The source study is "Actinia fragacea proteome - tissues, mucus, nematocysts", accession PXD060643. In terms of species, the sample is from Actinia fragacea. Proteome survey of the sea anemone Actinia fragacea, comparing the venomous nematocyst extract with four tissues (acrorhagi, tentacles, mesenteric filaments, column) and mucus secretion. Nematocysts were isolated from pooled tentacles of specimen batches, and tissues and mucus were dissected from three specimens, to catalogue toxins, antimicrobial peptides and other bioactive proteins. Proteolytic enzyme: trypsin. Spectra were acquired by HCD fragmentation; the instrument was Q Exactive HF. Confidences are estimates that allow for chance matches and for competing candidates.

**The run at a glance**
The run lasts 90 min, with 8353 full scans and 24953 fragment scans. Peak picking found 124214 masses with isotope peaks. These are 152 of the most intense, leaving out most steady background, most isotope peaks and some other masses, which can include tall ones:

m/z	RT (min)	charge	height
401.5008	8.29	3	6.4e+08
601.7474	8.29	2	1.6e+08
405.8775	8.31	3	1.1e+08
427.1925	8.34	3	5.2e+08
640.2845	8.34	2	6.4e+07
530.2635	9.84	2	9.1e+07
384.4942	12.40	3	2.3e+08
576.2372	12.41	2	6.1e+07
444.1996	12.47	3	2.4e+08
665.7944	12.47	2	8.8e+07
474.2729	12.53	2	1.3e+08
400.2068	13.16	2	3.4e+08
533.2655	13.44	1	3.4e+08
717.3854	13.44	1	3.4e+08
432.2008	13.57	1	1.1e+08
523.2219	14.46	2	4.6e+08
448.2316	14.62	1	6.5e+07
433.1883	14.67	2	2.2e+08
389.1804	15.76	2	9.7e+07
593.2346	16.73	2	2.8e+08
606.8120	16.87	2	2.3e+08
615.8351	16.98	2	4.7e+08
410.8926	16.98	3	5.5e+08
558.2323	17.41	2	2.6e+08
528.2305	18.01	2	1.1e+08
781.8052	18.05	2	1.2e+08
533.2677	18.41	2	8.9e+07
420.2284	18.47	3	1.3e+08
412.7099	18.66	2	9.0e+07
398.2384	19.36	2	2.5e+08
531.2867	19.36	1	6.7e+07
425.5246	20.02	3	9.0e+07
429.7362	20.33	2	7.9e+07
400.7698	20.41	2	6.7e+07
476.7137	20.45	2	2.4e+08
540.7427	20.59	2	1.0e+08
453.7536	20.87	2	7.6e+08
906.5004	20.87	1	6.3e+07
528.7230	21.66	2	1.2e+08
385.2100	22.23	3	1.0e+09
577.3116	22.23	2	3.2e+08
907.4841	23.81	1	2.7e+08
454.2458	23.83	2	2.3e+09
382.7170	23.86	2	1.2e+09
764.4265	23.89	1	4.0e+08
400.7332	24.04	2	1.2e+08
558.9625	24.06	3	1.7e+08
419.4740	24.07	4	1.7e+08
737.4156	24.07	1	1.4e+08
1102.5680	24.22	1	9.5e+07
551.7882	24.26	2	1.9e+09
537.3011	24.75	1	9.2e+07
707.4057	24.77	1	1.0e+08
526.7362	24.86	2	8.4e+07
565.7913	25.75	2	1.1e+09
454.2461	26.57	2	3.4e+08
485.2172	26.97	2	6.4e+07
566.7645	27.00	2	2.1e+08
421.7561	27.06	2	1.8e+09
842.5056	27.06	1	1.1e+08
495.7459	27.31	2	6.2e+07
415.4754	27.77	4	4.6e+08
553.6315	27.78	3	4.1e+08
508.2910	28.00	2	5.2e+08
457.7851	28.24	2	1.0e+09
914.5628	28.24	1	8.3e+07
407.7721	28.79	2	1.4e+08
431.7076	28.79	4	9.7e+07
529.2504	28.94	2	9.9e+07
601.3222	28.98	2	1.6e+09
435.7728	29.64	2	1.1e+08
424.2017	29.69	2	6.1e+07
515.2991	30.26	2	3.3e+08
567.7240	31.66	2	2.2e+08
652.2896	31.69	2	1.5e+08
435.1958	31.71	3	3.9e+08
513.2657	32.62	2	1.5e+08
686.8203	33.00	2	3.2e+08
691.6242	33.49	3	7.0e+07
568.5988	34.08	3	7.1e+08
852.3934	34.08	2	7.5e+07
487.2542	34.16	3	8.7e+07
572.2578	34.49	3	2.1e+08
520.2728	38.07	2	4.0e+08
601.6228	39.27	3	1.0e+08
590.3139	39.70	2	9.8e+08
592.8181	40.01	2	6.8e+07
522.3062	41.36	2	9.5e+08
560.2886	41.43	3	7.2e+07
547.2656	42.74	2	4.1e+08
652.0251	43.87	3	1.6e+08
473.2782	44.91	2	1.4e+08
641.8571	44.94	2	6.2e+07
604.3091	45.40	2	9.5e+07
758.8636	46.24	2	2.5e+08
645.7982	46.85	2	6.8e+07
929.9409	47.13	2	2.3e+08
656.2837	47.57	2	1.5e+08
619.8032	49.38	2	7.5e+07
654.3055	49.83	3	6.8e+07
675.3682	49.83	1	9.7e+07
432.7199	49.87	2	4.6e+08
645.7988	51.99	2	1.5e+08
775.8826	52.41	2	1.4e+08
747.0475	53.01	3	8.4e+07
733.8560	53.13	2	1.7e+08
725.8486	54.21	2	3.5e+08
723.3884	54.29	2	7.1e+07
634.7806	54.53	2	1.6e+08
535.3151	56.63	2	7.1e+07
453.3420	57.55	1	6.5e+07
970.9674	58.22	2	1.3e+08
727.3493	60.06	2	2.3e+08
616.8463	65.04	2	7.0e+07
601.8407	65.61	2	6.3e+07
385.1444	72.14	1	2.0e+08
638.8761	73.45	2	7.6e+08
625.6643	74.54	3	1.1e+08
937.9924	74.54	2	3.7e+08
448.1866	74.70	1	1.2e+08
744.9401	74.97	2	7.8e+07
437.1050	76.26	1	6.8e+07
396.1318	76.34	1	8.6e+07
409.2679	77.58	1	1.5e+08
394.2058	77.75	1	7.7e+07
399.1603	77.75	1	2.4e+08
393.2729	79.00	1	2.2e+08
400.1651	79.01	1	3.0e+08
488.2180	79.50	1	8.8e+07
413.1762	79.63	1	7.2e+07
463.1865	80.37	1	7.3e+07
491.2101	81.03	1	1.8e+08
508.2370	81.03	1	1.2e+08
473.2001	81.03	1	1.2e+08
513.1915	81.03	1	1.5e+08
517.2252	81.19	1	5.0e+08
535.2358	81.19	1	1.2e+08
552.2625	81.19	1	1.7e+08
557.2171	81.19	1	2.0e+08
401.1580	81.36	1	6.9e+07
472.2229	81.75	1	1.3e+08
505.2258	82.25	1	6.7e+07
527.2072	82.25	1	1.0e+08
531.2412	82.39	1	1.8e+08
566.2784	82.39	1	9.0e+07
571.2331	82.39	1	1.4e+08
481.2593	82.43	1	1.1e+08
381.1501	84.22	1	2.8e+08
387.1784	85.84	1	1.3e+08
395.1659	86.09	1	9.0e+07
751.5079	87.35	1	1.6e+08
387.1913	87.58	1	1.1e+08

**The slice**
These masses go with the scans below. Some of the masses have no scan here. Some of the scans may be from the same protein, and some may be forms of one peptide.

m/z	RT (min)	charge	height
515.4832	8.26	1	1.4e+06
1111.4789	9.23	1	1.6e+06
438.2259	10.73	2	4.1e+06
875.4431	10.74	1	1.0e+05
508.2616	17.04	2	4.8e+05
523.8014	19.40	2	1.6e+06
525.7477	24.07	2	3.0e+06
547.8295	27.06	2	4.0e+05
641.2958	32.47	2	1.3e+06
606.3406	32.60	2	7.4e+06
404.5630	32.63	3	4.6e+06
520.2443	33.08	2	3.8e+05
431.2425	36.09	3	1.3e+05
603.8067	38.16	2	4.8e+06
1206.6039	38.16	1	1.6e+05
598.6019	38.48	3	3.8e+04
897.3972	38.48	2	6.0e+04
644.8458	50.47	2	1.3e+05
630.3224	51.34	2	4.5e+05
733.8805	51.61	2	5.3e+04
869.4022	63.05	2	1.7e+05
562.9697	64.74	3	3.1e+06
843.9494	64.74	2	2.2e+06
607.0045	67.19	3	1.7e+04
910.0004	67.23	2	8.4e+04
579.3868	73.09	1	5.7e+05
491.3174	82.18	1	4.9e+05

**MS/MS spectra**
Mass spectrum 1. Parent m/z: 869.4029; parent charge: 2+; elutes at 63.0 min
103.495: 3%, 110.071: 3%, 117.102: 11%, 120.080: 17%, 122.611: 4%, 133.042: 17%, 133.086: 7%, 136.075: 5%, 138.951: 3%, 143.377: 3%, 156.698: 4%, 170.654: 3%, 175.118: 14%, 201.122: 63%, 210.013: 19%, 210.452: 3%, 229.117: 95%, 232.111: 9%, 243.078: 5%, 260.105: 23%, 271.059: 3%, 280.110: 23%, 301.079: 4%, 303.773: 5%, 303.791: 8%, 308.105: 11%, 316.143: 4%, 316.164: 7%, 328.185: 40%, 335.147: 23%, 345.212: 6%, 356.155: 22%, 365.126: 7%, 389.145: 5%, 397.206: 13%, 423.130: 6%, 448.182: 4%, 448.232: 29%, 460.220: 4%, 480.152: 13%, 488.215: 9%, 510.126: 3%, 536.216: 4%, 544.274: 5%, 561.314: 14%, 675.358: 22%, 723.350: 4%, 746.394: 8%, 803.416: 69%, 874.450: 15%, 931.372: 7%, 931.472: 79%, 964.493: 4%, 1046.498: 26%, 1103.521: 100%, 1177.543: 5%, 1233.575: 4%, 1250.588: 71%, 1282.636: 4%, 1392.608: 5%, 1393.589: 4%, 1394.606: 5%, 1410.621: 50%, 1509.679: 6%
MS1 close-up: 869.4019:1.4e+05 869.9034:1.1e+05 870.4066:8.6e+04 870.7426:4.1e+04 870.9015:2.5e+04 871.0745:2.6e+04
What each peak is:
- 175.118: y1 +R
- 335.147: y2 +C[Carbamidomethyl]
- 448.232: y3 +L
- 561.314: y4 +I
- 675.358: y5 +N
- 746.394: y6 +A
- 803.416: y7 +G
- 874.450: y8 +A
- 931.472: y9 +G
- 1046.498: y10 +D
- 1103.521: y11 +G
- 1250.588: y12 +F
- 1410.621: y13 +C[Carbamidomethyl]
- 1509.679: y14 +V
- 229.117: b2 +DI
- 328.185: b3 +V
- 488.215: b4 +C[Carbamidomethyl]
- 1392.608: y13-18
- 1393.589: y13-17
- 201.122: a2
- 460.220: a4
- 232.111: internal VC[Carbamidomethyl]-28
- 260.105: internal VC[Carbamidomethyl]
- 280.110: internal C[Carbamidomethyl]F-28
- 308.105: internal C[Carbamidomethyl]F
- 365.126: internal C[Carbamidomethyl]FG
- 480.152: internal C[Carbamidomethyl]FGD
- 120.080: imm. F
- 133.042: imm. C(cam)
Hits: {"DIVC[Carbamidomethyl]FGDGAGANILC[Carbamidomethyl]R": "almost certain"}
Protein: Uncharacterized protein ZK1073.1-like (LOC116302426, A0A6P8IKT5, Actinia tenebrosa)

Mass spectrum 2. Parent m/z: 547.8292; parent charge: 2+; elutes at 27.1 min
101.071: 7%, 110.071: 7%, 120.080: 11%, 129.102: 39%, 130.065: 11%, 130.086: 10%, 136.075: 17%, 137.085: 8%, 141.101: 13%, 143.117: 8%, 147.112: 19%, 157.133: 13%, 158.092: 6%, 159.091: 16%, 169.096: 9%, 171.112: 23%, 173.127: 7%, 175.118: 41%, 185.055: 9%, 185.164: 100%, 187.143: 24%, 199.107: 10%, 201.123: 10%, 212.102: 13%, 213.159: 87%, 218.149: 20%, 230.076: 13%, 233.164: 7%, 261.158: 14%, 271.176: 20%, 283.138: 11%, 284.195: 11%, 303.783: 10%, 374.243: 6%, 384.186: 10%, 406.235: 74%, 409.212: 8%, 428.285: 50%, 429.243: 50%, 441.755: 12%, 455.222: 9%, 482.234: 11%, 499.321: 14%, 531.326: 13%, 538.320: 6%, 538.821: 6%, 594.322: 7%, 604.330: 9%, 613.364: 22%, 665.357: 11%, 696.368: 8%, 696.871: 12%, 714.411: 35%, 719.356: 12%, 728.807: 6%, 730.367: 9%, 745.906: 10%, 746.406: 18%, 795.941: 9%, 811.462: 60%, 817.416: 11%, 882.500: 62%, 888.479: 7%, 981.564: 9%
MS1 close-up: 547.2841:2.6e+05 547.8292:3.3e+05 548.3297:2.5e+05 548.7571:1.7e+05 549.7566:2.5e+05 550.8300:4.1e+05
What each peak is:
- 147.112: y1 +K
- 218.149: y2 +A
- 428.285: y4 +PI
- 499.321: y5 +A
- 613.364: y6 +N
- 714.411: y7 +T
- 811.462: y8 +P
- 406.235: y8(2+)
- 882.500: y9 +A
- 441.755: y9(2+)
- 981.564: y10 +V
- 213.159: b2 +IV
- 284.195: b3 +A
- 129.102: y1-18
- 130.086: y1-17
- 201.123: y2-17
- 185.164: a2
- 538.821: prec-18(2+)
- 141.101: internal AP-28
- 143.117: internal VA-28
- 169.096: internal AP
- 171.112: internal VA
- 199.107: internal PT
- 283.138: internal NAP
- 384.186: internal APTN
- 594.322: internal PTNAPI
Hits: {"IVAPTNAPIAK": "almost certain"}
Protein: Beta-ureidopropionase (LOC116289666, A0A6P8HIQ9, Actinia tenebrosa)

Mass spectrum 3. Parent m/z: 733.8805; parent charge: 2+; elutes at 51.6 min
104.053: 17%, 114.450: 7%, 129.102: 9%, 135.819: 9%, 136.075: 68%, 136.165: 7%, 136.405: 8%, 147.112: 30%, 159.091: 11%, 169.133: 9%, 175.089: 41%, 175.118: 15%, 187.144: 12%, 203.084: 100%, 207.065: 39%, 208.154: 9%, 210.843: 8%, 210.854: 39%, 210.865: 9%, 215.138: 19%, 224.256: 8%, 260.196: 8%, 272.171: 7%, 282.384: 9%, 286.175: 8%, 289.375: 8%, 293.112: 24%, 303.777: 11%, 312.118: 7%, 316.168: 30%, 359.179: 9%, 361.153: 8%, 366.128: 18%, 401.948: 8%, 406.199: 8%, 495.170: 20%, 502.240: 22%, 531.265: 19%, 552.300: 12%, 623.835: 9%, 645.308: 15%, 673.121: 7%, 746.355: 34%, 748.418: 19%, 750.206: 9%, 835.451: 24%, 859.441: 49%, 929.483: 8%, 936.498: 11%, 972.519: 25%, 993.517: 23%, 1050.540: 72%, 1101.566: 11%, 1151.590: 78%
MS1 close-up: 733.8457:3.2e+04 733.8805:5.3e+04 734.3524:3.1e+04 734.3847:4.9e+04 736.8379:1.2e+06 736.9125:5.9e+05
What each peak is:
- 147.112: y1 +K
- 260.196: y2 +L
- 552.300: y4 +EY
- 748.418: y6 +PV
- 835.451: y7 +S
- 936.498: y8 +T
- 993.517: y9 +G
- 1050.540: y10 +G
- 1151.590: y11 +T
- 203.084: b2 +MA
- 316.168: b3 +L
- 129.102: y1-18
- 623.835: y12-18(2+)
- 175.089: a2
- 187.144: internal LT-28
- 215.138: internal LT
- 286.175: internal ALT
- 293.112: internal EY
- 104.053: imm. M
- 136.075: imm. Y
Hits: {"MALTGGTSPVEYLK": "almost certain"}
Protein: Cytosolic 5'-nucleotidase 1A-like isoform X1 (LOC116304153, A0A6P8IS18, Actinia tenebrosa)

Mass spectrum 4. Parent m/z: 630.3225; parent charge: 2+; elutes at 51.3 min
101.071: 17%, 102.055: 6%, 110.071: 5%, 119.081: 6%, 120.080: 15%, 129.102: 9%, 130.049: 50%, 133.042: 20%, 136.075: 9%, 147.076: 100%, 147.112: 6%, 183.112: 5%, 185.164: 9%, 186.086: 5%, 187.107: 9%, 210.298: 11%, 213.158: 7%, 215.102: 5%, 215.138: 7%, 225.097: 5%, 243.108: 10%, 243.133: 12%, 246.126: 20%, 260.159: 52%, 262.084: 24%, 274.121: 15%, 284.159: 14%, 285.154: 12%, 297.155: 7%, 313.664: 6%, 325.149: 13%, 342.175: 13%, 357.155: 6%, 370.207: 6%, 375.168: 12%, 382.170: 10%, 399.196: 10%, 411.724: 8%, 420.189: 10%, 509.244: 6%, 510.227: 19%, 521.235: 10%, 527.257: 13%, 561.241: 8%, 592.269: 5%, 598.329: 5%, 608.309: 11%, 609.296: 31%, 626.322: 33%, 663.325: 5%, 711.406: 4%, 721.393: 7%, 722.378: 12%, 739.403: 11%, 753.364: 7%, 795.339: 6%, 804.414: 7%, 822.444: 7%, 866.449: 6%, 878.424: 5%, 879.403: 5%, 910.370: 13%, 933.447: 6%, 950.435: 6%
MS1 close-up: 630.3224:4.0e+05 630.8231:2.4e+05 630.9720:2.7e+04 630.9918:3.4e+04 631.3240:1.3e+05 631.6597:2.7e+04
What each peak is:
- 147.076: y1 +Q
- 260.159: y2 +L
- 420.189: y3 +C[Carbamidomethyl]
- 521.235: y4 +T
- 243.108: b2 +QN
- 342.175: b3 +V
- 399.196: b4 +G
- 527.257: b5 +Q
- 626.322: b6 +V
- 739.403: b7 +I
- 130.049: y1-17
- 243.133: y2-17
- 225.097: b2-18
- 325.149: b3-17
- 382.170: b4-17
- 509.244: b5-18
- 510.227: b5-17
- 608.309: b6-18
- 609.296: b6-17
- 721.393: b7-18
- 722.378: b7-17
- 822.444: b8-18
- 101.071: a1
- 598.329: a6
- 711.406: a7
- 185.164: internal VI-28
- 186.086: internal GQ
- 213.158: internal VI
- 215.138: internal IT
- 246.126: internal C[Carbamidomethyl]L-28
- 262.084: internal TC[Carbamidomethyl]
- 274.121: internal C[Carbamidomethyl]L
- 285.154: internal VGQ
- 357.155: internal ITC[Carbamidomethyl]-18
- 375.168: internal ITC[Carbamidomethyl]
- 133.042: imm. C(cam)
Hits: {"QNVGQVITC[Carbamidomethyl]LQ": "almost certain"}
Protein: Myophilin-like isoform X1 (LOC116302598, A0A6P8IMJ4, Actinia tenebrosa)

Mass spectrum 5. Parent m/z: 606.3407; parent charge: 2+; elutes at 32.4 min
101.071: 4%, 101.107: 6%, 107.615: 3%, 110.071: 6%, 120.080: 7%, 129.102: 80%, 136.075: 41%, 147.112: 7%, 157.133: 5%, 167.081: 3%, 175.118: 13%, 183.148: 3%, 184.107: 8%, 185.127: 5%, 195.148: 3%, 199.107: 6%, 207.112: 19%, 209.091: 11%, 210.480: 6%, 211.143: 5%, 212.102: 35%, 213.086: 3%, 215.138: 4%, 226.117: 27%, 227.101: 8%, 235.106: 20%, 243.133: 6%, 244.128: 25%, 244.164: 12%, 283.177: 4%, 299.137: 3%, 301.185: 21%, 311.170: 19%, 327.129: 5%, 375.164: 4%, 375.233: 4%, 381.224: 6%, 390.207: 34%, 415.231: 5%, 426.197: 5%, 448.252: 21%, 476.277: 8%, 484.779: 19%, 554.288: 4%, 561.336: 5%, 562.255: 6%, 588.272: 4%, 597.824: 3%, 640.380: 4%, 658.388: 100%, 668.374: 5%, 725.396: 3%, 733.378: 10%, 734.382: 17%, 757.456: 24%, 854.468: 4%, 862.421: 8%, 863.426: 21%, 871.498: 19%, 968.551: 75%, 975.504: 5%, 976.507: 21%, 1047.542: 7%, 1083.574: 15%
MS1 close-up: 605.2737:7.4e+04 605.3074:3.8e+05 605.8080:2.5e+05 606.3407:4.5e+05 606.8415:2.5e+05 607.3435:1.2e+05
What each peak is:
- 147.112: y1 +K
- 244.164: y2 +P
- 301.185: y3 +G
- 448.252: y4 +F
- 561.336: y5 +L
- 658.388: y6 +P
- 757.456: y7 +V
- 871.498: y8 +N
- 968.551: y9 +P
- 484.779: y9(2+)
- 1083.574: y10 +D
- 244.128: b2 +KD
- 554.288: b5 +PNV
- 129.102: y1-18
- 283.177: y3-18
- 854.468: y8-17
- 226.117: b2-18
- 227.101: b2-17
- 101.107: a1
- 597.824: prec-17(2+)
- 183.148: internal PL-28
- 184.107: internal PN-28
- 211.143: internal PL
- 212.102: internal PN
- 213.086: internal DP
- 311.170: internal PNV
- 327.129: internal DPN
- 415.231: internal PLFG
- 426.197: internal DPNV
- 668.374: internal PNVPLF
- 120.080: imm. F
Hits: {"KDPNVPLFGPK": "almost certain"}
Protein: Myophilin-like isoform X1 (LOC116302598, A0A6P8IMJ4, Actinia tenebrosa)
Probably co-isolated: YALEQETLSR [z=2] - y1 175.118, b2 235.106, y3 375.233, y4 476.277, y6 733.378, y7 862.421, y8 975.504

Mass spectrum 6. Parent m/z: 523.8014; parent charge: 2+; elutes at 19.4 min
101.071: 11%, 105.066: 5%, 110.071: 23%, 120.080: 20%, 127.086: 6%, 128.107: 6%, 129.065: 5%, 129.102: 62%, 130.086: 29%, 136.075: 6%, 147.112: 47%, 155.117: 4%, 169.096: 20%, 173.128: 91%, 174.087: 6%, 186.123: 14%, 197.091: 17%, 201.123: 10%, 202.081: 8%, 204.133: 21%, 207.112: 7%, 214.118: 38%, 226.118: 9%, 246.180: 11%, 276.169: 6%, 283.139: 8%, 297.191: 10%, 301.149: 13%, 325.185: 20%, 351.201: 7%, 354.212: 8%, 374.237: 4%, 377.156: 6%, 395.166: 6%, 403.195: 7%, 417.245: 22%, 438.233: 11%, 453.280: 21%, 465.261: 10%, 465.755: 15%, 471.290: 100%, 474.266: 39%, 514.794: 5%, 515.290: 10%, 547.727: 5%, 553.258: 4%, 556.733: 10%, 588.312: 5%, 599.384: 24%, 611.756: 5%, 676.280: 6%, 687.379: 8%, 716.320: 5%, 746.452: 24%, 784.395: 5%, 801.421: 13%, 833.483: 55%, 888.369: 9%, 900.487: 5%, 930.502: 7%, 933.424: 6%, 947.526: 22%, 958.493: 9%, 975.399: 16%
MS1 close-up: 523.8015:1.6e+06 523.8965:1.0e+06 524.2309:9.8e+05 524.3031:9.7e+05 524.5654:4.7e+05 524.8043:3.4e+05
What each peak is:
- 147.112: y1 +K
- 246.180: y2 +V
- 374.237: y4 +GA
- 471.290: y5 +P
- 599.384: y6 +K
- 746.452: y7 +F
- 833.483: y8 +S
- 417.245: y8(2+)
- 947.526: y9 +N
- 474.266: y9(2+)
- 214.118: b2 +VN
- 301.149: b3 +S
- 801.421: b8
- 900.487: b9 +V
- 129.102: y1-18
- 130.086: y1-17
- 930.502: y9-17
- 465.261: y9-18(2+)
- 465.755: y9-17(2+)
- 197.091: b2-17
- 283.139: b3-18
- 784.395: b8-17
- 186.123: a2
- 514.794: prec-18(2+)
- 515.290: prec-17(2+)
- 101.071: internal GA-28
- 129.065: internal GA
- 174.087: internal NS-28
- 202.081: internal NS
- 226.118: internal PGA
- 276.169: internal FK
- 325.185: internal PGAV
- 354.212: internal KPGA
- 120.080: imm. F
Hits: {"VNSFKPGAVK": "almost certain"}
Protein: Myophilin-like isoform X1 (LOC116302598, A0A6P8IMJ4, Actinia tenebrosa)

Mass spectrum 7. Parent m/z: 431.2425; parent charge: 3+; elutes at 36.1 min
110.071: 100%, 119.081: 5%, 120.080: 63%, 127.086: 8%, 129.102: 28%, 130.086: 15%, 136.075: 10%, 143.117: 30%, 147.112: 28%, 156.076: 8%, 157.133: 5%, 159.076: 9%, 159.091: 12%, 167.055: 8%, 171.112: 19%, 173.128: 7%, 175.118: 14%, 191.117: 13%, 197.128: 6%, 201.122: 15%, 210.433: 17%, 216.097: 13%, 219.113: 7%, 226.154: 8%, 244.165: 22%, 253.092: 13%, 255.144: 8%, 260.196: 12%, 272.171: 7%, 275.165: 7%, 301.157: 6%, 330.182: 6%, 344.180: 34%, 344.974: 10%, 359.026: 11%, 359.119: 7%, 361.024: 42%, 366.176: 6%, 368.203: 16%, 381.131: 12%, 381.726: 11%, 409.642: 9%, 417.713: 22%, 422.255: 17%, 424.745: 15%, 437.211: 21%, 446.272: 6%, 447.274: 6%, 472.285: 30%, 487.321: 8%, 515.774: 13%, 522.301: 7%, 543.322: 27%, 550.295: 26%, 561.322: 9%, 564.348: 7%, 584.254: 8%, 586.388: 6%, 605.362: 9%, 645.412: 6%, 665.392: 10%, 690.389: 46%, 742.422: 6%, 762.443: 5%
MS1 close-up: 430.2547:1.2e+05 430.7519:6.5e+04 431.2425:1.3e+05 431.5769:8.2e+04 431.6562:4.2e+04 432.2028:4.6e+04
What each peak is:
- 147.112: y1 +K
- 244.165: y2 +P
- 605.362: y5 +FLT
- 742.422: y6 +H
- 253.092: b2 +HN[Deamidated]
- 366.176: b3 +I
- 437.211: b4 +A
- 219.113: b4(2+)
- 550.295: b5 +L
- 344.180: b6(2+) +H
- 417.713: b7(2+) +F
- 129.102: y1-18
- 130.086: y1-17
- 226.154: y2-18
- 515.774: b9-18(2+)
- 522.301: a5
- 110.071: imm. H
- 120.080: imm. F
Hits: {"HN[Deamidated]IALHFLTPK": "almost certain"}
Protein: thiopurine S-methyltransferase (LOC116308911, A0A6P8J5A9, Actinia tenebrosa)

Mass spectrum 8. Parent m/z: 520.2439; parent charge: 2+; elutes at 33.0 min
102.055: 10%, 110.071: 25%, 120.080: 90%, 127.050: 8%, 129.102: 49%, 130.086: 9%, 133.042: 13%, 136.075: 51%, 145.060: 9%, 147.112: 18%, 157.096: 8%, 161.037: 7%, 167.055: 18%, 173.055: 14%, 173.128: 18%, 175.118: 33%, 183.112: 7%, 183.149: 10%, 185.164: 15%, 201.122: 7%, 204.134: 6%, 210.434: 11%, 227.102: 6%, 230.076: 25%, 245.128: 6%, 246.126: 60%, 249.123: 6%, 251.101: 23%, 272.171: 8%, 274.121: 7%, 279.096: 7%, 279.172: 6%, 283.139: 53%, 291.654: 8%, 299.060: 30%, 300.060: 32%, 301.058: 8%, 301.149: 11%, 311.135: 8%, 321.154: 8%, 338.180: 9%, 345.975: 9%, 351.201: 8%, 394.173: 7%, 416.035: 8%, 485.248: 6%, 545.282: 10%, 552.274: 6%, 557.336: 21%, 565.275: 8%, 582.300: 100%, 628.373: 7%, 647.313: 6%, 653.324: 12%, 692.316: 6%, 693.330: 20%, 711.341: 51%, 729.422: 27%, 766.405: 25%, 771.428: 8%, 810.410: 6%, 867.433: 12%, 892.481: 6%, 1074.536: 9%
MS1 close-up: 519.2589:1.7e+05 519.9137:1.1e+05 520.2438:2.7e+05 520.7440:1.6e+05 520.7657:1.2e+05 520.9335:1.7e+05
What each peak is:
- 175.118: y1 +R
- 338.180: y2 +Y
- 485.248: y3 +F
- 582.300: y4 +P
- 291.654: y4(2+)
- 711.341: y5 +E
- 810.410: y6 +V
- 867.433: y7 +G
- 173.055: b2 +GD
- 230.076: b3 +G
- 321.154: y2-17
- 565.275: y4-17
- 283.139: y4-17(2+)
- 693.330: y5-18
- 311.135: b4-18
- 145.060: a2
- 129.102: internal GV-28
- 157.096: internal GV
- 227.102: internal EP
- 245.128: internal PF
- 102.055: imm. E
- 120.080: imm. F
- 136.075: imm. Y
Hits: {"GDGVEPFYR": "almost certain"}
Protein: thiopurine S-methyltransferase (LOC116308911, A0A6P8J5A9, Actinia tenebrosa)

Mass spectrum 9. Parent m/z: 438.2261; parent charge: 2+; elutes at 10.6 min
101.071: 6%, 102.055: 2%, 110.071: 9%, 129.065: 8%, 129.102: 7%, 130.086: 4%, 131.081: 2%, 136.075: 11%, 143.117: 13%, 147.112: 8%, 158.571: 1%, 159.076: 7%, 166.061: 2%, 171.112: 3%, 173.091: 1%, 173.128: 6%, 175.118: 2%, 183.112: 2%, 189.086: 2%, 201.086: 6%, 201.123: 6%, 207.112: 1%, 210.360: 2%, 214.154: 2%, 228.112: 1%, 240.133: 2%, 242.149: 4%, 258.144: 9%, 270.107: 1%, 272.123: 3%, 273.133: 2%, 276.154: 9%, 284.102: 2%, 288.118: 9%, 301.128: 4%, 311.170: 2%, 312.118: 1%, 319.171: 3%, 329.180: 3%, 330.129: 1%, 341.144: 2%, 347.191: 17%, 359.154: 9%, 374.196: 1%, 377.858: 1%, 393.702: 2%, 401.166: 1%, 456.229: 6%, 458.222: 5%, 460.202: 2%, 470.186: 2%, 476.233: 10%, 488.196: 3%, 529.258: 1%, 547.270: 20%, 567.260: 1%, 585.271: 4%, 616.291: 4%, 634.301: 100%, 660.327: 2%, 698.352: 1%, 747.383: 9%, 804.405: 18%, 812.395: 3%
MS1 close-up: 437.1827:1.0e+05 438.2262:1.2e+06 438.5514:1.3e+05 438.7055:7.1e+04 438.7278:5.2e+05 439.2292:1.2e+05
What each peak is:
- 147.112: y1 +K
- 276.154: y2 +E
- 347.191: y3 +A
- 476.233: y4 +E
- 547.270: y5 +A
- 634.301: y6 +S
- 747.383: y7 +I
- 374.196: y7(2+)
- 804.405: y8 +G
- 129.065: b2 +AG
- 242.149: b3 +I
- 329.180: b4 +S
- 529.258: b6 +AE
- 129.102: y1-18
- 130.086: y1-17
- 258.144: y2-18
- 458.222: y4-18
- 616.291: y6-18
- 393.702: y8-18(2+)
- 311.170: b4-18
- 101.071: a2
- 214.154: a3
- 131.081: internal SA-28
- 143.117: internal GI-28
- 159.076: internal SA
- 171.112: internal GI
- 173.091: internal AE-28
- 173.128: internal IS-28
- 183.112: internal IS-18
- 201.086: internal AE
- 201.123: internal IS
- 270.107: internal SAE-18
- 272.123: internal AEA
- 288.118: internal SAE
- 312.118: internal EAE-18
- 330.129: internal EAE
- 359.154: internal SAEA
- 401.166: internal AEAE
- 102.055: imm. E
Hits: {"AGISAEAEK": "almost certain"}
Protein: Myophilin-like isoform X1 (LOC116302598, A0A6P8IMJ4, Actinia tenebrosa)

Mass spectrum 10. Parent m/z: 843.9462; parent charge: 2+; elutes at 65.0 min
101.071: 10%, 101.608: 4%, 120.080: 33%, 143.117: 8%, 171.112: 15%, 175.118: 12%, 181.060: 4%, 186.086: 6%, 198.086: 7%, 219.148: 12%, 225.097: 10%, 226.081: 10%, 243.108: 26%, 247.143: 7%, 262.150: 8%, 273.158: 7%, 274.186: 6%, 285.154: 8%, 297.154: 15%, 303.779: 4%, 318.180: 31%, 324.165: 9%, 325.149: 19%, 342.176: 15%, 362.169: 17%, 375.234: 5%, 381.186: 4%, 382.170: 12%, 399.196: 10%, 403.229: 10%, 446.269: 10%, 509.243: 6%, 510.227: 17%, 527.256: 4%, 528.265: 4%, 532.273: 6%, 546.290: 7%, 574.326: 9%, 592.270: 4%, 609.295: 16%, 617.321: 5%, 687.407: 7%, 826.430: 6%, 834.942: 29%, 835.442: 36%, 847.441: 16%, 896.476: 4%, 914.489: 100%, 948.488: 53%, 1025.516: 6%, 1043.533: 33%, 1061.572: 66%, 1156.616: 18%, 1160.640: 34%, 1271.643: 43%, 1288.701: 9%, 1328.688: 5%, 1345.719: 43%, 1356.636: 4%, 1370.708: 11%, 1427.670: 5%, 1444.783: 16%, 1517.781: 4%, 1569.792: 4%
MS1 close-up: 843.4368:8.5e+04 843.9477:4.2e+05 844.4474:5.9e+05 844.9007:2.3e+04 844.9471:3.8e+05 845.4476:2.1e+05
Relative to scan 4, the neutral mass is about 427.25 Da heavier. Recurring here: scan 4's b2, b3, b4 and b5. Shifted by that mass: that scan's y1 to 574.326 (y5 here), y2 to 687.407 (y6 here), y3 to 847.441 (y7 here), y4 to 948.488 (y8 here).
What each peak is:
- 175.118: y1 +R
- 262.150: y2 +S
- 375.234: y3 +L
- 446.269: y4 +A
- 574.326: y5 +Q
- 687.407: y6 +L
- 847.441: y7 +C[Carbamidomethyl]
- 948.488: y8 +T
- 1061.572: y9 +I
- 1160.640: y10 +V
- 1288.701: y11 +Q
- 1345.719: y12 +G
- 1444.783: y13 +V
- 243.108: b2 +QN
- 342.176: b3 +V
- 399.196: b4 +G
- 527.256: b5 +Q
- 1328.688: y12-17
- 225.097: b2-18
- 226.081: b2-17
- 324.165: b3-18
- 325.149: b3-17
- 381.186: b4-18
- 382.170: b4-17
- 509.243: b5-18
- 510.227: b5-17
- 609.295: b6-17
- 101.071: a1
- 834.942: prec-18(2+)
- 835.442: prec-17(2+)
- 186.086: internal GQ
- 285.154: internal VGQ
Hits: {"QNVGQVITC[Carbamidomethyl]LQALSR": "almost certain"}
Protein: Myophilin-like isoform X1 (LOC116302598, A0A6P8IMJ4, Actinia tenebrosa)

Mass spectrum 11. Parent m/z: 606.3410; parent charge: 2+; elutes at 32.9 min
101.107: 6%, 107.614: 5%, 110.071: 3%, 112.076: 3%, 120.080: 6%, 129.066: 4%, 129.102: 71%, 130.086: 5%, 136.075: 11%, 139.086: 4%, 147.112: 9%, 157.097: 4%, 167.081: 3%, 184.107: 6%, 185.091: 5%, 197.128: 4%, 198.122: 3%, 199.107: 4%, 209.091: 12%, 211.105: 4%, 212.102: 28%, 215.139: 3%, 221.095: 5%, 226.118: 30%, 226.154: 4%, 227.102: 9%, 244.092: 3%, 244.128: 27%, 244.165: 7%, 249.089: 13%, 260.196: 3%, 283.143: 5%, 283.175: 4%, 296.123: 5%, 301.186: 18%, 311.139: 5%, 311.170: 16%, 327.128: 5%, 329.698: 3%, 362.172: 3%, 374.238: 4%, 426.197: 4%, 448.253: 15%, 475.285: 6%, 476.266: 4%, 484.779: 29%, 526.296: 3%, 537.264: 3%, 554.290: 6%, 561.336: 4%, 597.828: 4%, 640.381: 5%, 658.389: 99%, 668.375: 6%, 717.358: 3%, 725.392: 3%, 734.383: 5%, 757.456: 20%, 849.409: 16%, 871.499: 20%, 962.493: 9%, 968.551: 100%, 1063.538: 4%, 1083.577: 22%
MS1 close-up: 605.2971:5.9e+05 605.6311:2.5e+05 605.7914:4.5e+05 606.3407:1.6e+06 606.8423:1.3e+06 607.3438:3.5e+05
The same precursor as scan 5. Shared peaks include that scan's y4, y5, y6, y7, y8, y9, y9(2+) and y10.
What each peak is:
- 147.112: y1 +K
- 244.165: y2 +P
- 301.186: y3 +G
- 448.253: y4 +F
- 561.336: y5 +L
- 658.389: y6 +P
- 329.698: y6(2+)
- 757.456: y7 +V
- 871.499: y8 +N
- 968.551: y9 +P
- 484.779: y9(2+)
- 1083.577: y10 +D
- 244.128: b2 +KD
- 554.290: b5 +PNV
- 129.102: y1-18
- 130.086: y1-17
- 226.154: y2-18
- 283.175: y3-18
- 476.266: y9-17(2+)
- 226.118: b2-18
- 227.102: b2-17
- 537.264: b5-17
- 101.107: a1
- 526.296: a5
- 597.828: prec-17(2+)
- 184.107: internal PN-28
- 197.128: internal VP
- 212.102: internal PN
- 311.170: internal PNV
- 327.128: internal DPN
- 426.197: internal DPNV
- 668.375: internal PNVPLF
- 120.080: imm. F
Hits: {"KDPNVPLFGPK": "almost certain"}
Protein: Myophilin-like isoform X1 (LOC116302598, A0A6P8IMJ4, Actinia tenebrosa)

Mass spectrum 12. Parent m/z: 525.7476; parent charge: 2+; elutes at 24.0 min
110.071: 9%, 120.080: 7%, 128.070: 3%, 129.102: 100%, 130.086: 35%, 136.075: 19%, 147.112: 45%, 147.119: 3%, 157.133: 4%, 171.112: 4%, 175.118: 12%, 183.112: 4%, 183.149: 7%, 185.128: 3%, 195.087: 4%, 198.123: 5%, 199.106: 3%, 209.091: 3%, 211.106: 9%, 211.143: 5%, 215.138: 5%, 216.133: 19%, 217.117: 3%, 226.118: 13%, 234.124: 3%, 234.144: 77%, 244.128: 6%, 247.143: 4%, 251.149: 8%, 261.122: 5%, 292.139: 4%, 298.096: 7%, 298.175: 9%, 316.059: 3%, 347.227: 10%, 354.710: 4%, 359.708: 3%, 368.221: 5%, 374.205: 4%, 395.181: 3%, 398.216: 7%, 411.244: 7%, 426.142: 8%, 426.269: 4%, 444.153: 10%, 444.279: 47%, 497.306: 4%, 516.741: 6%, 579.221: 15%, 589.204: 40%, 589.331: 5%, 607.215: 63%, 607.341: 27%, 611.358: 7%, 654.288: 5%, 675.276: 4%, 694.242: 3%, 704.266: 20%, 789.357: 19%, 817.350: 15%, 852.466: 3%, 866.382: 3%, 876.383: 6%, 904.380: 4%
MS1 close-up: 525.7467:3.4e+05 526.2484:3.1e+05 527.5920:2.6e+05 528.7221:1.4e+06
What each peak is:
- 147.112: y1 +K
- 234.144: y2 +S
- 347.227: y3 +L
- 444.279: y4 +P
- 607.341: y5 +Y
- 368.221: y6(2+) +K
- 316.059: b3 +C[Pyro-carbamidomethyl]GD
- 444.153: b4 +K
- 607.215: b5 +Y
- 704.266: b6 +P
- 817.350: b7 +L
- 904.380: b8 +S
- 129.102: y1-18
- 130.086: y1-17
- 216.133: y2-18
- 217.117: y2-17
- 426.269: y4-18
- 589.331: y5-18
- 359.708: y6-17(2+)
- 426.142: b4-18
- 589.204: b5-18
- 579.221: a5
- 789.357: a7
- 876.383: a8
- 516.741: prec-18(2+)
- 183.149: internal PL-28
- 211.143: internal PL
- 244.128: internal DK
- 261.122: internal YP
- 298.175: internal PLS
- 374.205: internal YPL
- 136.075: imm. Y
Hits: {"C[Pyro-carbamidomethyl]GDKYPLSK": "more likely than not"}
Protein: Protein D2-like (LOC116291164, A0A6P8HEJ6, Actinia tenebrosa), if the peptide is right

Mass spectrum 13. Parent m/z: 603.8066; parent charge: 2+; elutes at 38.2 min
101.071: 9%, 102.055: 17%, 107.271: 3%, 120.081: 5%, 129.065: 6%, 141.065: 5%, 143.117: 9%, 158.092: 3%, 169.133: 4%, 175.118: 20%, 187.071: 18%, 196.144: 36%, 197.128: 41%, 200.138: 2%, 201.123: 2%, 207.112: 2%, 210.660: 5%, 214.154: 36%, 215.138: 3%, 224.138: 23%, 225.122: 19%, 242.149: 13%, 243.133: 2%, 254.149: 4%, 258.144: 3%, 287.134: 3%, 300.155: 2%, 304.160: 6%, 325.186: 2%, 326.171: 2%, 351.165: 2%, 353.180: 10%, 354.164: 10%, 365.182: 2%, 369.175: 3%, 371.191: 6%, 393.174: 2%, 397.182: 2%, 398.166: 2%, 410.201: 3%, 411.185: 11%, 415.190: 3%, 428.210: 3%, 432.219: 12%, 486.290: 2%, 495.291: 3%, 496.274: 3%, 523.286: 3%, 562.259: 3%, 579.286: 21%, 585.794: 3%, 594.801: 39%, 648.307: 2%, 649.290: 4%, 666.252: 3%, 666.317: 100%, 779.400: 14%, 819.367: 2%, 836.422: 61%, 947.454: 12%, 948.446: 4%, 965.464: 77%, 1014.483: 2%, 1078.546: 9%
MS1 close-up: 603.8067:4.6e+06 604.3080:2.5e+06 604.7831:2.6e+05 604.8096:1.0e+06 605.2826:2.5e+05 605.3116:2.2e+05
What each peak is:
- 175.118: y1 +R
- 304.160: y2 +E
- 432.219: y3 +Q
- 579.286: y4 +F
- 666.317: y5 +S
- 779.400: y6 +I
- 836.422: y7 +G
- 965.464: y8 +E
- 1078.546: y9 +L
- 242.149: b2 +QL
- 371.191: b3 +E
- 428.210: b4 +G
- 158.092: y1-17
- 287.134: y2-17
- 415.190: y3-17
- 562.259: y4-17
- 648.307: y5-18
- 649.290: y5-17
- 947.454: y8-18
- 948.446: y8-17
- 224.138: b2-18
- 225.122: b2-17
- 353.180: b3-18
- 354.164: b3-17
- 410.201: b4-18
- 411.185: b4-17
- 523.286: b5-18
- 1014.483: b9-18
- 101.071: a1
- 214.154: a2
- 594.801: prec-18(2+)
- 187.071: internal EG
- 201.123: internal IS
- 215.138: internal LE-28
- 243.133: internal LE
- 258.144: internal GIS
- 300.155: internal LEG
- 102.055: imm. E
- 120.081: imm. F
Hits: {"QLEGISFQER": "almost certain"}
Protein: Protein D2-like (LOC116291164, A0A6P8HEJ6, Actinia tenebrosa)

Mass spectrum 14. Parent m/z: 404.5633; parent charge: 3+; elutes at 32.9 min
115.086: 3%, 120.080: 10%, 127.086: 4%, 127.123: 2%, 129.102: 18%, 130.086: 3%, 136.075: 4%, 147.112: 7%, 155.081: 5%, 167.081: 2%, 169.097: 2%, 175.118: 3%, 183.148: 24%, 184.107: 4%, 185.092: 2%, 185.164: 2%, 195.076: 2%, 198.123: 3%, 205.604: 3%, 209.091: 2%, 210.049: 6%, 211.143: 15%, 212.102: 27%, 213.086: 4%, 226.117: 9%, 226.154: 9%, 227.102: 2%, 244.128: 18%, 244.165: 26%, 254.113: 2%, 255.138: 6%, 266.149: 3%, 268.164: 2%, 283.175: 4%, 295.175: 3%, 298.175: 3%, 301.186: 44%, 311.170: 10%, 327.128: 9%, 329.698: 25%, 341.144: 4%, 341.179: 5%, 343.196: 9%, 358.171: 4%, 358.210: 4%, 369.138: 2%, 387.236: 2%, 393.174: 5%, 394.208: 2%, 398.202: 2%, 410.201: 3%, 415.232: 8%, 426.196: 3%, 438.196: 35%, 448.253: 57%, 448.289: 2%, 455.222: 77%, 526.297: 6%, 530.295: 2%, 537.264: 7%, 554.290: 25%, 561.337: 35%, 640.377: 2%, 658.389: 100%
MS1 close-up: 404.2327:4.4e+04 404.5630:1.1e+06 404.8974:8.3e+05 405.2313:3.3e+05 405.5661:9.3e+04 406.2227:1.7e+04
Same neutral mass as scan 11, in a different charge state and at about the same time. The peaks in common include scan 11's b5, y1, y2, y3, y4, y5, y6 and y6(2+).
What each peak is:
- 147.112: y1 +K
- 244.165: y2 +P
- 301.186: y3 +G
- 448.253: y4 +F
- 561.337: y5 +L
- 658.389: y6 +P
- 329.698: y6(2+)
- 244.128: b2 +KD
- 341.179: b3 +P
- 455.222: b4 +N
- 554.290: b5 +V
- 129.102: y1-18
- 130.086: y1-17
- 226.154: y2-18
- 283.175: y3-18
- 226.117: b2-18
- 227.102: b2-17
- 438.196: b4-17
- 537.264: b5-17
- 526.297: a5
- 127.086: internal GP-28
- 155.081: internal GP
- 183.148: internal PL-28
- 184.107: internal PN-28
- 185.092: internal DP-28
- 211.143: internal PL
- 212.102: internal PN
- 213.086: internal DP
- 311.170: internal PNV
- 327.128: internal DPN
- 358.210: internal PLF
- 415.232: internal PLFG
- 426.196: internal DPNV
- 120.080: imm. F
Hits: {"KDPNVPLFGPK": "almost certain"}
Protein: Myophilin-like isoform X1 (LOC116302598, A0A6P8IMJ4, Actinia tenebrosa)

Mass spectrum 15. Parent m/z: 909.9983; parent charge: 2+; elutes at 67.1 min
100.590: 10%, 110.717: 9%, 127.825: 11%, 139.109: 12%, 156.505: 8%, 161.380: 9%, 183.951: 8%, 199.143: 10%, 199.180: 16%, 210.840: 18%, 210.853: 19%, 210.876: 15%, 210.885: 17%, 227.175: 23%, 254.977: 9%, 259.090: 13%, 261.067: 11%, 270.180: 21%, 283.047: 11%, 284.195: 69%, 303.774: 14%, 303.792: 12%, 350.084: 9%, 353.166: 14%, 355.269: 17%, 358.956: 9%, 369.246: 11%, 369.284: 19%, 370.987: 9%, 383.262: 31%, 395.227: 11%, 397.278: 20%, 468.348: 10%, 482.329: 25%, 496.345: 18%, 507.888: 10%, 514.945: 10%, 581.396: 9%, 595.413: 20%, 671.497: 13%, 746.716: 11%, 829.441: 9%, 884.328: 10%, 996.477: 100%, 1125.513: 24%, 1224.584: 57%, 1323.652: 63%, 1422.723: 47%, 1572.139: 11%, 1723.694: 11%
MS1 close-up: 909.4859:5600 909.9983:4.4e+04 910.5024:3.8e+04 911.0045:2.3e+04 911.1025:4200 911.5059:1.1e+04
What each peak is:
- 395.227: y3 +TFK
- 996.477: y9
- 1125.513: y10 +E
- 1224.584: y11 +V
- 1323.652: y12 +V
- 1422.723: y13 +V
- 227.175: b2 +IL
- 284.195: b3 +G
- 397.278: b4 +L
- 496.345: b5 +V
- 595.413: b6 +V
- 199.180: a2
- 369.284: a4
- 468.348: a5
- 199.143: internal VV
- 270.180: internal GLV
- 369.246: internal GLVV
- 383.262: internal LGLV
Hits: {"ILGLVVVEPC[Carbamidomethyl]TATATFK": "almost certain"}
Protein: Uncharacterized protein ZK1073.1-like (LOC116302426, A0A6P8IKT5, Actinia tenebrosa)

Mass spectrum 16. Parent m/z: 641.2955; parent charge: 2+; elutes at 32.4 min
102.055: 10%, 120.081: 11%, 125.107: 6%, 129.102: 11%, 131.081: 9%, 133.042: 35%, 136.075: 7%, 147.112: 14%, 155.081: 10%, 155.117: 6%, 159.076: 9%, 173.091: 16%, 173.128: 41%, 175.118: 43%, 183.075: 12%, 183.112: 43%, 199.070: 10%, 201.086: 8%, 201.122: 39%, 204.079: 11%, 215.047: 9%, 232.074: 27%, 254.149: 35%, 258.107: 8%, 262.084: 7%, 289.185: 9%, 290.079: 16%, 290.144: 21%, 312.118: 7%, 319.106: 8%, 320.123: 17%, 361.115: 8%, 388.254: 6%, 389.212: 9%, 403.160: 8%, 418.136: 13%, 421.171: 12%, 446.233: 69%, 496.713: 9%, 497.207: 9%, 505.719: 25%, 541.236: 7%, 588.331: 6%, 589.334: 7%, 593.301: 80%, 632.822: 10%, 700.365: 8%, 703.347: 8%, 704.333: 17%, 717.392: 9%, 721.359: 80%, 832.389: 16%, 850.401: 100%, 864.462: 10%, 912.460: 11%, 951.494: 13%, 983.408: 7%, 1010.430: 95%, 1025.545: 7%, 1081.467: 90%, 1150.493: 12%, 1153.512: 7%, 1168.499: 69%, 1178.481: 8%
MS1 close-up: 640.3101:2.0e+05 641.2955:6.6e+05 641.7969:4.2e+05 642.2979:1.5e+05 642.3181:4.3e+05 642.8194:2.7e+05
What each peak is:
- 175.118: y1 +R
- 290.144: y2 +D
- 389.212: y3 +V
- 446.233: y4 +G
- 593.301: y5 +F
- 721.359: y6 +Q
- 850.401: y7 +E
- 1010.430: y8 +C[Carbamidomethyl]
- 505.719: y8(2+)
- 1081.467: y9 +A
- 541.236: y9(2+)
- 1168.499: y10 +S
- 201.122: b2 +LS
- 703.347: y6-18
- 704.333: y6-17
- 832.389: y7-18
- 496.713: y8-18(2+)
- 497.207: y8-17(2+)
- 1150.493: y10-18
- 183.112: b2-18
- 254.149: b3-18
- 173.128: a2
- 131.081: internal SA-28
- 159.076: internal SA
- 204.079: internal AC[Carbamidomethyl]-28
- 232.074: internal AC[Carbamidomethyl]
- 258.107: internal EQ
- 262.084: internal C[Carbamidomethyl]E-28
- 290.079: internal C[Carbamidomethyl]E
- 319.106: internal SAC[Carbamidomethyl]
- 361.115: internal AC[Carbamidomethyl]E
- 418.136: internal C[Carbamidomethyl]EQ
- 102.055: imm. E
- 120.081: imm. F
- 133.042: imm. C(cam)
Hits: {"LSAC[Carbamidomethyl]EQFGVDR": "almost certain"}
Protein: Myophilin-like isoform X1 (LOC116302598, A0A6P8IMJ4, Actinia tenebrosa)

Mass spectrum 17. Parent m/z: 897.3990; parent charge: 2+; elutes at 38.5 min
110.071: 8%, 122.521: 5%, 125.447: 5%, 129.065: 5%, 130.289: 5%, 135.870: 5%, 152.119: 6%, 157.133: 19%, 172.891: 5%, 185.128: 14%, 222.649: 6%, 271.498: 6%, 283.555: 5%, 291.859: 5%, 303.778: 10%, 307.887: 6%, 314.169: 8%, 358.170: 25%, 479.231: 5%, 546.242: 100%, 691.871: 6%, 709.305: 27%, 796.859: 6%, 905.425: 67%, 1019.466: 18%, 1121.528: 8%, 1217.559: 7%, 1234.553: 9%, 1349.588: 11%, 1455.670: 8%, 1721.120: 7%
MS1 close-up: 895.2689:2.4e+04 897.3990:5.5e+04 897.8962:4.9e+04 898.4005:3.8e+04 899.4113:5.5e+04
What each peak is:
- 546.242: y4
- 709.305: y5 +Y
- 905.425: y7 +PV
- 1019.466: y8 +N
- 1234.553: y10 +NT
- 1349.588: y11 +D
- 185.128: b2 +AI
- 314.169: b3 +E
- 157.133: a2
Hits: {"AIEMDNTNPVYPC[Carbamidomethyl]NR": "almost certain"}
Protein: Small glutamine-rich tetratricopeptide repeat-containing protein alpha-like (LOC116307820, A0A6P8J2Y9, Actinia tenebrosa)

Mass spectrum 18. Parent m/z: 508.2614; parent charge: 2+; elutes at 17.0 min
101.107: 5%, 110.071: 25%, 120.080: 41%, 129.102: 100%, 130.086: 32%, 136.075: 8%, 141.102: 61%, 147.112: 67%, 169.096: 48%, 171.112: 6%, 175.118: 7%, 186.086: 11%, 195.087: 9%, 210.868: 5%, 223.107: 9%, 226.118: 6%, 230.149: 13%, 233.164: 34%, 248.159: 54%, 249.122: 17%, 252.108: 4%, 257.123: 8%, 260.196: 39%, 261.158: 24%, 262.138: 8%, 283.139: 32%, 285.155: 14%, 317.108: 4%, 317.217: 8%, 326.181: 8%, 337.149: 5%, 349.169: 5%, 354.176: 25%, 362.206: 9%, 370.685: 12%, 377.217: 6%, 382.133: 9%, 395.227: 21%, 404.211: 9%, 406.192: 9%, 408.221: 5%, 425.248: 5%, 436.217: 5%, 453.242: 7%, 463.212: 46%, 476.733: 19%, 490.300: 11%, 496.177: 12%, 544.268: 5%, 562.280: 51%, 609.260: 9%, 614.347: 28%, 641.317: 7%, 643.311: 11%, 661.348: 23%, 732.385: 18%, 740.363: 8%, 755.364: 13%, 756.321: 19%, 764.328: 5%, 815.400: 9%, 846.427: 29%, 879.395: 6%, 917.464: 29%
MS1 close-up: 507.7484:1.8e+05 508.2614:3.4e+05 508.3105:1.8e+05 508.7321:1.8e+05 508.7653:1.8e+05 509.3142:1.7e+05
What each peak is:
- 147.112: y1 +K
- 260.196: y2 +I
- 641.317: y5 +HED
- 755.364: y6 +N
- 261.158: b2 +FL
- 756.321: b6
- 129.102: y1-18
- 130.086: y1-17
- 233.164: a2
- 382.133: internal HED
- 496.177: internal NHED
- 101.107: imm. K
- 110.071: imm. H
- 120.080: imm. F
Hits: {"FLNHEDIK": "highly likely"}
Protein: Uncharacterized protein ZK1073.1-like (LOC116302426, A0A6P8IKT5, Actinia tenebrosa)

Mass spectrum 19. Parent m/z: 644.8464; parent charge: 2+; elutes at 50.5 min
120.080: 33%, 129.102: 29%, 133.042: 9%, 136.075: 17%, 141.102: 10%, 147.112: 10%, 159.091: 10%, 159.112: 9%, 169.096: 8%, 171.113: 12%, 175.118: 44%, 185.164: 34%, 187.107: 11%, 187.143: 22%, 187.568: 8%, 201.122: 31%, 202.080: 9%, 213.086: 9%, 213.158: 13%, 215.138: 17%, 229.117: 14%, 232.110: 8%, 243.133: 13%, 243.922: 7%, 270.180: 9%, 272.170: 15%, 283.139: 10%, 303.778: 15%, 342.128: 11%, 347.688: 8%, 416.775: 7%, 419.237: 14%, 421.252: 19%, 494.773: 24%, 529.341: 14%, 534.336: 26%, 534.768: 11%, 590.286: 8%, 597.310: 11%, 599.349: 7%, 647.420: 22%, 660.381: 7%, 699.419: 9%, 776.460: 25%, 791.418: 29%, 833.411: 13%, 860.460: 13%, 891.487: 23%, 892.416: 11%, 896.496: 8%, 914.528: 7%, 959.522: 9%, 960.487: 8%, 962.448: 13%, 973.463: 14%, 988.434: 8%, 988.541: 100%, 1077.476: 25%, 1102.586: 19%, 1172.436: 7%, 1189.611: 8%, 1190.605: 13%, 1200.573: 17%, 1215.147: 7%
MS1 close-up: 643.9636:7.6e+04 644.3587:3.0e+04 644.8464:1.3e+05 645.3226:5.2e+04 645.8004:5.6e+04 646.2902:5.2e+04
What each peak is:
- 175.118: y1 +R
- 421.252: y3 +FV
- 534.336: y4 +I
- 647.420: y5 +I
- 776.460: y6 +E
- 891.487: y7 +D
- 988.541: y8 +P
- 494.773: y8(2+)
- 1102.586: y9 +N
- 1189.611: y10 +S
- 187.107: b2 +VS
- 169.096: b2-18
- 283.139: b3-18
- 159.112: a2
- 342.128: internal PDE
- 120.080: imm. F
Hits: {"VSNPDEIIFVR": "almost certain"}
Protein: Uncharacterized protein LOC116305851 isoform X1 (LOC116305851, A0A6P8IWC8, Actinia tenebrosa)

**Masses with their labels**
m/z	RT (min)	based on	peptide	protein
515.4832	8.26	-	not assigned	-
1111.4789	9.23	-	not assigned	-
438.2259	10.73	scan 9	AGISAEAEK	Myophilin-like isoform X1 (A0A6P8IMJ4)
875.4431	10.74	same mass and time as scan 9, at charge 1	AGISAEAEK	Myophilin-like isoform X1 (A0A6P8IMJ4)
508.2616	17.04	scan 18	FLNHEDIK	Uncharacterized protein ZK1073.1-like (A0A6P8IKT5)
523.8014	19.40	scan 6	VNSFKPGAVK	Myophilin-like isoform X1 (A0A6P8IMJ4)
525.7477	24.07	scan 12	C[Pyro-carbamidomethyl]GDKYPLSK (uncertain)	Protein D2-like (A0A6P8HEJ6), if the peptide is right
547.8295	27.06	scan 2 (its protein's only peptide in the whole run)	IVAPTNAPIAK	Beta-ureidopropionase (A0A6P8HIQ9) (rests on one peptide)
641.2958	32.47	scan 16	LSAC[Carbamidomethyl]EQFGVDR	Myophilin-like isoform X1 (A0A6P8IMJ4)
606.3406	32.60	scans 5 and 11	KDPNVPLFGPK	Myophilin-like isoform X1 (A0A6P8IMJ4)
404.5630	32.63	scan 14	KDPNVPLFGPK	Myophilin-like isoform X1 (A0A6P8IMJ4)
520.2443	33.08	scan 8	GDGVEPFYR	thiopurine S-methyltransferase (A0A6P8J5A9)
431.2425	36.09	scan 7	HN[Deamidated]IALHFLTPK	thiopurine S-methyltransferase (A0A6P8J5A9)
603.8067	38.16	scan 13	QLEGISFQER	Protein D2-like (A0A6P8HEJ6)
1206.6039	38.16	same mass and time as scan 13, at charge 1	QLEGISFQER	Protein D2-like (A0A6P8HEJ6)
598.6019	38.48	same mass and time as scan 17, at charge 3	AIEMDNTNPVYPC[Carbamidomethyl]NR	Small glutamine-rich tetratricopeptide repeat-containing protein alpha-like (A0A6P8J2Y9)
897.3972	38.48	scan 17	AIEMDNTNPVYPC[Carbamidomethyl]NR	Small glutamine-rich tetratricopeptide repeat-containing protein alpha-like (A0A6P8J2Y9)
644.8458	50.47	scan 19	VSNPDEIIFVR	Uncharacterized protein LOC116305851 isoform X1 (A0A6P8IWC8)
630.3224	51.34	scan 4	QNVGQVITC[Carbamidomethyl]LQ	Myophilin-like isoform X1 (A0A6P8IMJ4)
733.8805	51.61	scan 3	MALTGGTSPVEYLK	Cytosolic 5'-nucleotidase 1A-like isoform X1 (A0A6P8IS18)
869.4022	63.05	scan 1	DIVC[Carbamidomethyl]FGDGAGANILC[Carbamidomethyl]R	Uncharacterized protein ZK1073.1-like (A0A6P8IKT5)
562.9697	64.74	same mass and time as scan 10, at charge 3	QNVGQVITC[Carbamidomethyl]LQALSR	Myophilin-like isoform X1 (A0A6P8IMJ4)
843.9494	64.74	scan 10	QNVGQVITC[Carbamidomethyl]LQALSR	Myophilin-like isoform X1 (A0A6P8IMJ4)
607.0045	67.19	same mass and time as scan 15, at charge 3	ILGLVVVEPC[Carbamidomethyl]TATATFK	Uncharacterized protein ZK1073.1-like (A0A6P8IKT5)
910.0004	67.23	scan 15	ILGLVVVEPC[Carbamidomethyl]TATATFK	Uncharacterized protein ZK1073.1-like (A0A6P8IKT5)
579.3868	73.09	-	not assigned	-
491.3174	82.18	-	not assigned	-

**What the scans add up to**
- Scans 1, 15 and 18: 3 peptides of Uncharacterized protein ZK1073.1-like (LOC116302426, A0A6P8IKT5, Actinia tenebrosa). These scans cover residues 57-64, 114-129 and 140-156 of its 334 residues.
- Scans 4, 5, 6, 9, 10, 11, 14 and 16: 6 peptides of Myophilin-like isoform X1 (LOC116302598, A0A6P8IMJ4, Actinia tenebrosa). These scans cover residues 8-16, 69-78, 97-107, 120-134 and 139-149 of its 171 residues.
- Scans 7 and 8: 2 peptides of thiopurine S-methyltransferase (LOC116308911, A0A6P8J5A9, Actinia tenebrosa). These scans cover residues 222-230 and 234-244 of its 244 residues.